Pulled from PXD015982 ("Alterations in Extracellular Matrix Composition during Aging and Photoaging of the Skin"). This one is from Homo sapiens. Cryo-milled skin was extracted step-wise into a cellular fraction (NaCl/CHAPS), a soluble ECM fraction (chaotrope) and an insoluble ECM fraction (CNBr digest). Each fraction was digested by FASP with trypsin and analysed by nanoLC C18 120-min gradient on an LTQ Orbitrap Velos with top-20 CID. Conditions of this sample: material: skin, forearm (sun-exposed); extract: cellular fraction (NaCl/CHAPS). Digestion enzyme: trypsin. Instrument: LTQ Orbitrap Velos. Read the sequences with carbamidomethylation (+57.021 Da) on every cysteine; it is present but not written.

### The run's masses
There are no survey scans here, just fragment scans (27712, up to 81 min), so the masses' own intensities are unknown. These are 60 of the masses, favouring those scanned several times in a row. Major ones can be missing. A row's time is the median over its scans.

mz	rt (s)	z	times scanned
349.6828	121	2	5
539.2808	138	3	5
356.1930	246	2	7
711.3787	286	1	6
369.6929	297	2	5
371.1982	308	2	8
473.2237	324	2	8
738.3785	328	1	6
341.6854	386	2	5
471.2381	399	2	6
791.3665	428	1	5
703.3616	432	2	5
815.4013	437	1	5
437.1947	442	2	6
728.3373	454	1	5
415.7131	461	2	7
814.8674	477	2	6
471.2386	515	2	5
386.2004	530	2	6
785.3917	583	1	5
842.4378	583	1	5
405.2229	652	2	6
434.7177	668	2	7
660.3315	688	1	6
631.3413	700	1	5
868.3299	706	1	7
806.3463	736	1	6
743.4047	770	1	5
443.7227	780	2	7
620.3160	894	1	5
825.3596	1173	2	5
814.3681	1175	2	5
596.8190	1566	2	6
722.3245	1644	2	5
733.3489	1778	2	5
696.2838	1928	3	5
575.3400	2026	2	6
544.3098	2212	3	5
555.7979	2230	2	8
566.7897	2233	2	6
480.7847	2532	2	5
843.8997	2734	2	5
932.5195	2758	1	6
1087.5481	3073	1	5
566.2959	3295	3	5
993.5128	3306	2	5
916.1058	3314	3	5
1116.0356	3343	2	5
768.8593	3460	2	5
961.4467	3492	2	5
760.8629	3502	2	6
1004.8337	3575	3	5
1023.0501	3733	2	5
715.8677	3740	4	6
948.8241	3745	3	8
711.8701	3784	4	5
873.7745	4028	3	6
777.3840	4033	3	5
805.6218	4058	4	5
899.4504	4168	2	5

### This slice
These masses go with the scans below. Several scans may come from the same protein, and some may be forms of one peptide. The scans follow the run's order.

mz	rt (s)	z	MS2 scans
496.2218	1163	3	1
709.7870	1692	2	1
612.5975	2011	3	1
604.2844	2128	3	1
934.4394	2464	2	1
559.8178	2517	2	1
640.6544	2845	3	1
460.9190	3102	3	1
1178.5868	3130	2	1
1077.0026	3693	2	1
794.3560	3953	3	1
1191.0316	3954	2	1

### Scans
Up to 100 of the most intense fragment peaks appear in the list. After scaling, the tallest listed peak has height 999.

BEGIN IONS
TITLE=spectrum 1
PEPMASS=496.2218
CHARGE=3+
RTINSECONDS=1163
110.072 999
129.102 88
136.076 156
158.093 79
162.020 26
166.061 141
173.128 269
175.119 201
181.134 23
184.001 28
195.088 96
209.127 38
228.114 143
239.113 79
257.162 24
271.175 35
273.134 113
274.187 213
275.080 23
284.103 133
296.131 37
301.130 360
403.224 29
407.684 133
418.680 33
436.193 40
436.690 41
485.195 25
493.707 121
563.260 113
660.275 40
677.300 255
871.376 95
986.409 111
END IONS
Call: no reliable match

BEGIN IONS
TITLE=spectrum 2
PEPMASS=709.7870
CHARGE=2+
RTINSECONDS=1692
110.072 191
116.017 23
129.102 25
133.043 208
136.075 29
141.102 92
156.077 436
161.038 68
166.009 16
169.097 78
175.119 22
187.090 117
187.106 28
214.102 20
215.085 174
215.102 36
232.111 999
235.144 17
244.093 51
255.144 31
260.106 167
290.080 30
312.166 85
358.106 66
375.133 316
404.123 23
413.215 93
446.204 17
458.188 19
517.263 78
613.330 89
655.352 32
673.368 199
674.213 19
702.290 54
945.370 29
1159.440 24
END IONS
Call: CVDVNECETGVH
ID confidence: 99%
Other candidates: -
From: Fibulin-2 (FBLN2, P98095)
What each peak is: y1 +H 156.08, y2 +V 255.14, y3 +G 312.17, y4 +T 413.22, y6 +CE 702.29, y8 +NE 945.37, b2 +CV 260.11, b3 +D 375.13, a1 133.04, a2 232.11, internal VD-CO 187.11, internal VD 215.10, internal NE 244.09, internal EC 290.08, internal NEC 404.12, internal DVNE 458.19, imm H 110.07

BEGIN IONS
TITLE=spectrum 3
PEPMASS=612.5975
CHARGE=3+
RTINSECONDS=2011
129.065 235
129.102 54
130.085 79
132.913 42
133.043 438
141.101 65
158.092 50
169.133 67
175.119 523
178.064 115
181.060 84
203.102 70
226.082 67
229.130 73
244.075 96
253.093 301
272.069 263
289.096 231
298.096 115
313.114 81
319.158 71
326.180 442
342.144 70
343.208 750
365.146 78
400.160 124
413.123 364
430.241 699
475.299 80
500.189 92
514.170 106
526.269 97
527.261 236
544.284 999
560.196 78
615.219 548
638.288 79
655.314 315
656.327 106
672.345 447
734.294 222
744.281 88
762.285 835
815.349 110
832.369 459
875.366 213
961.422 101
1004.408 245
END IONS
Call: TTCHDFLECQNSPAR
ID confidence: 99%
Other candidates: -
From: Fibulin-2 (FBLN2, P98095)
What each peak is: y1 +R 175.12, y3 +PA 343.21, y4 +S 430.24, y5 +N 544.28, y6 +Q 672.35, y7 +C 832.37, y8 +E 961.42, b2 +TT 203.10, b4 +CH 500.19, b5 +D 615.22, b6 +F 762.29, b7 +L 875.37, b8 +E 1004.41, y1-NH3 158.09, y2-NH3 229.13, y3-NH3 326.18, y5-H2O 526.27, y5-NH3 527.26, y6-NH3 655.31, y7-NH3 815.35, b6-H2O 744.28, a6 734.29, internal HD 253.09, internal CQ 289.10, internal CH 298.10, internal HDF 400.16, internal CHD 413.12, internal TCHD 514.17, internal CHDF 560.20, imm C(cam) 133.04

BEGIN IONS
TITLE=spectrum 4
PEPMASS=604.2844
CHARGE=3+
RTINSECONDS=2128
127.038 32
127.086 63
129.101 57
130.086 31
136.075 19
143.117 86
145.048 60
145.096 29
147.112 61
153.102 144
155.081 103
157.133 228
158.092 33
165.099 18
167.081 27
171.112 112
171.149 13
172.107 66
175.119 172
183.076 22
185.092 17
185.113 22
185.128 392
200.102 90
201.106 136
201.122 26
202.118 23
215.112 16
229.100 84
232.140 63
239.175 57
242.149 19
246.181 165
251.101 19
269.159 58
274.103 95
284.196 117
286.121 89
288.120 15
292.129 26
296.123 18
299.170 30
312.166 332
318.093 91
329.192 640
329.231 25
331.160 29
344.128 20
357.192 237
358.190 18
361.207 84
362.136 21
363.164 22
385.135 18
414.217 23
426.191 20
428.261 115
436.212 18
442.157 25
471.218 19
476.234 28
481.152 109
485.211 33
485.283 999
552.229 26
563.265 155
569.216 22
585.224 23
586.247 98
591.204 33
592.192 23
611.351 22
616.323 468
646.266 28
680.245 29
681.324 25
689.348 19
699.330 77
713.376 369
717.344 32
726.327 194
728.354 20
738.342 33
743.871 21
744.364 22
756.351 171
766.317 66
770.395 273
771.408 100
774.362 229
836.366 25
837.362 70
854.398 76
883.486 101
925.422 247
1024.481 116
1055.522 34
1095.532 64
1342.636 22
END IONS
Call: no confident match
Seems to contain ions of: IAVAQYSDDVK, 2+, precursor 604.81. Ions: y1 147.11, b2 185.13, y2 246.18, b3 284.20, y3 361.21, y4 476.23, y5 563.27, y6 726.33, y8 925.42, y10 1095.53

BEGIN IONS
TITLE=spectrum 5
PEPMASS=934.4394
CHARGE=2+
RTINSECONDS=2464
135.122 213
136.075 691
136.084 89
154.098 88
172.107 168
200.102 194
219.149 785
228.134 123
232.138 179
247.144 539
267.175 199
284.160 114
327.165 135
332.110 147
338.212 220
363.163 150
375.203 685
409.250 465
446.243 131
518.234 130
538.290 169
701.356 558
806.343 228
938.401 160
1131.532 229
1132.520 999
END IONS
Call: unknown

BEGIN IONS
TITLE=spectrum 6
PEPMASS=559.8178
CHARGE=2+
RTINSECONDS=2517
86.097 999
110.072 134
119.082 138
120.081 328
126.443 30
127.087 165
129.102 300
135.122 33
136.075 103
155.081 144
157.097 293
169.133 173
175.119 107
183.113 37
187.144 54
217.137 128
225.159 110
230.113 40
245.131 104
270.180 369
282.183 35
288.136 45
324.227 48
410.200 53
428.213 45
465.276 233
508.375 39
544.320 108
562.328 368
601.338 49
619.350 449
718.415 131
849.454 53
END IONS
Call: GVLMVGPPGTGK[Label:13C(6)]
ID confidence: 99%
Other candidates: -
From: Katanin p60 ATPase-containing subunit A1 (KATNA1, O75449) (or a close relative)
What each peak is: y5 465.28, y6 +P 562.33, y7 +G 619.35, y8 +V 718.42, y9 +M 849.45, b2 +GV 157.10, b3 +L 270.18, y1-H2O 135.12, y6-H2O 544.32, y7-H2O 601.34, a2 129.10, internal GP-CO 127.09, internal GP 155.08, internal LM-CO 217.14, internal LM 245.13, internal MVG 288.14, internal PPGTG 410.20, imm L/I 86.10

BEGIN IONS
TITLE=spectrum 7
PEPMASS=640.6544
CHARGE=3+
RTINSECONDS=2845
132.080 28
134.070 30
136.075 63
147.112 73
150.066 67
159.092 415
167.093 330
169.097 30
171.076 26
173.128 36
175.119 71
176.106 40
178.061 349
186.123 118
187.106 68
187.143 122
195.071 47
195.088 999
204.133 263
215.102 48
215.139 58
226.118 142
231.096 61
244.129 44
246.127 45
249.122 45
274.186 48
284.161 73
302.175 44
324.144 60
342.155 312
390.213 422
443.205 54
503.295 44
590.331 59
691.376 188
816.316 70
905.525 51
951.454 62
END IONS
Call: GHFTEEDKATITSLWGK
ID confidence: 99%
Other candidates: -
From: Hemoglobin subunit gamma-2 (HBG2, P69892) (or a close relative)
What each peak is: y1 +K 147.11, y2 +G 204.13, y3 +W 390.21, y4 +L 503.30, y5 +S 590.33, y6 +T 691.38, b2 +GH 195.09, b3 +F 342.16, b4 +T 443.21, b7 +EED 816.32, y2-H2O 186.12, y2-NH3 187.11, b3-H2O 324.14, a2 167.09, internal TI-CO 187.14, internal TI 215.14, internal TE 231.10, internal DK 244.13, internal FT 249.12, imm W 159.09

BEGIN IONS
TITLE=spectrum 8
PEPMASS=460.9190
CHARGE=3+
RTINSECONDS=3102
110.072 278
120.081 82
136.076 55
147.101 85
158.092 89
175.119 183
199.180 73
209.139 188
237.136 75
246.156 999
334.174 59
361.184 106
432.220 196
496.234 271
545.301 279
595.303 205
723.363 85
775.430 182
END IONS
Call: HVGMAVAGLLADAR
ID confidence: 99%
Other candidates: -
From: Proteasome subunit alpha type-3 (PSMA3, P25788)
What each peak is: y1 +R 175.12, y2 +A 246.16, y3 +D 361.18, y4 +A 432.22, y5 +L 545.30, b2 +HV 237.14, b5 +GMA 496.23, b6 +V 595.30, b8 +AG 723.36, y1-NH3 158.09, a2 209.14, imm H 110.07

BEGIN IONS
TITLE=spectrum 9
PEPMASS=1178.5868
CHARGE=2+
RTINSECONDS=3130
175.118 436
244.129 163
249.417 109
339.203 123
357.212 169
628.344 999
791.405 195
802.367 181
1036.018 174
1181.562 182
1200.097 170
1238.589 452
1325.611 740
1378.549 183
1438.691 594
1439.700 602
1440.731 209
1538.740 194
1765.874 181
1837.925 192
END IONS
Call: KDLYANNVLSGGTTMYPGIADR
ID confidence: 90%
Other candidates: -
From: Actin, gamma-enteric smooth muscle (ACTG2, P63267) (or a close relative)
What each peak is: y1 +R 175.12, y6 628.34, y7 +Y 791.41, y11 1181.56, y12 +G 1238.59, y13 +S 1325.61, y14 +L 1438.69, y17 +NNV 1765.87, b2 +KD 244.13, b3 +L 357.21, b3-H2O 339.20, b7-NH3 802.37, y14 13C 1439.70

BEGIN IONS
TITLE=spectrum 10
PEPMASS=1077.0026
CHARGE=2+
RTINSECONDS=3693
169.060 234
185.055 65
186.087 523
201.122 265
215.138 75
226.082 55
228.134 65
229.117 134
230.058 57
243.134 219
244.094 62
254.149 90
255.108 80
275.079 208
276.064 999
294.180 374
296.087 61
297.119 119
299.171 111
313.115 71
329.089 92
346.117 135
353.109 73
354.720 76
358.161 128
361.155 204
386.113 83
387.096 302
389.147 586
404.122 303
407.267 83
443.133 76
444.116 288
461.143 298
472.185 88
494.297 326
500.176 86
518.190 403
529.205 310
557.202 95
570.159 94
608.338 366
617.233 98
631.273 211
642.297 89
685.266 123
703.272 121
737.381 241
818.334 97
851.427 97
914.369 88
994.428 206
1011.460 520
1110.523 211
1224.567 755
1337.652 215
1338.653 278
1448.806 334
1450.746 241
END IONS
Call: GQCDLELINVCNENSLFK
ID confidence: 99%
Other candidates: -
From: Clathrin heavy chain 1 (CLTC, Q00610)
What each peak is: y2 +FK 294.18, y3 +L 407.27, y4 +S 494.30, y5 +N 608.34, y6 +E 737.38, y7 +N 851.43, y8 +C 1011.46, y9 +V 1110.52, y10 +N 1224.57, y11 +I 1337.65, y12 +L 1450.75, b2 +GQ 186.09, b3 +C 346.12, b4 +D 461.14, b6 +LE 703.27, y8-NH3 994.43, b2-NH3 169.06, b3-NH3 329.09, b4-H2O 443.13, b4-NH3 444.12, b5-NH3 557.20, b6-H2O 685.27, internal SL 201.12, internal LE-CO 215.14, internal NE-H2O 226.08, internal IN 228.13, internal DL 229.12, internal LE 243.13, internal NE 244.09, internal CN 275.08, internal CD 276.06, internal DLE 358.16, internal CDL 389.15, internal QCD 404.12, internal CDLE 518.19, y11 13C 1338.65

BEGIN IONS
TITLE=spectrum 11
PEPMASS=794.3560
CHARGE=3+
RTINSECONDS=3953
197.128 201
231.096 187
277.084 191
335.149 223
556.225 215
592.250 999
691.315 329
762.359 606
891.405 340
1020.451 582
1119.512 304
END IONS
Call: MESDLTQLQSEVEEAVQECR
ID confidence: 90%
Other candidates: -
From: Myosin-6 (MYH6, P13533)
What each peak is: y2 +CR 335.15, y4 +QE 592.25, y5 +V 691.32, y6 +A 762.36, y7 +E 891.41, y8 +E 1020.45, y9 +V 1119.51

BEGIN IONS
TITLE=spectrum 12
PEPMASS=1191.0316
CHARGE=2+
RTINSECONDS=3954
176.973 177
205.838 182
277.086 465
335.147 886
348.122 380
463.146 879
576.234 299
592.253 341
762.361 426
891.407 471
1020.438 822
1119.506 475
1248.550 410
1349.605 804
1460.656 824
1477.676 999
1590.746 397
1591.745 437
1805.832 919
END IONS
Same neutral mass as scan 11, at another charge and at about the same time. Recurring here: scan 11's y2, y4, y6, y7, y8 and y9.
Call: MESDLTQLQSEVEEAVQECR
ID confidence: 99%
Other candidates: -
From: Myosin-6 (MYH6, P13533)
What each peak is: y2 +CR 335.15, y4 +QE 592.25, y6 +AV 762.36, y7 +E 891.41, y8 +E 1020.44, y9 +V 1119.51, y10 +E 1248.55, y15 1805.83, b3 +MES 348.12, b4 +D 463.15, b5 +L 576.23

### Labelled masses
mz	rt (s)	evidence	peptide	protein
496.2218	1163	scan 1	unlabelled	-
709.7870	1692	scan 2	CVDVNECETGVH	FBLN2
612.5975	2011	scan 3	TTCHDFLECQNSPAR	FBLN2
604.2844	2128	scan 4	unlabelled	-
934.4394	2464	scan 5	unlabelled	-
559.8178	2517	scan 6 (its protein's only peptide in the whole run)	GVLMVGPPGTGK[Label:13C(6)]	KATNA1 (or a close relative) (rests on one peptide)
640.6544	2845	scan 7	GHFTEEDKATITSLWGK	HBG2 (or a close relative)
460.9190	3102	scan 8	HVGMAVAGLLADAR	PSMA3
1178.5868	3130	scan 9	KDLYANNVLSGGTTMYPGIADR	ACTG2 (or a close relative)
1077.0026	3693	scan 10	GQCDLELINVCNENSLFK	CLTC
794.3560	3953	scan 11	MESDLTQLQSEVEEAVQECR	MYH6
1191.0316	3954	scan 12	MESDLTQLQSEVEEAVQECR	MYH6

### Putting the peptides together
- Scans 2 and 3: 2 peptides of Fibulin-2 (FBLN2, P98095). These scans cover residues 856-867 and 1071-1085 of its 1184 residues.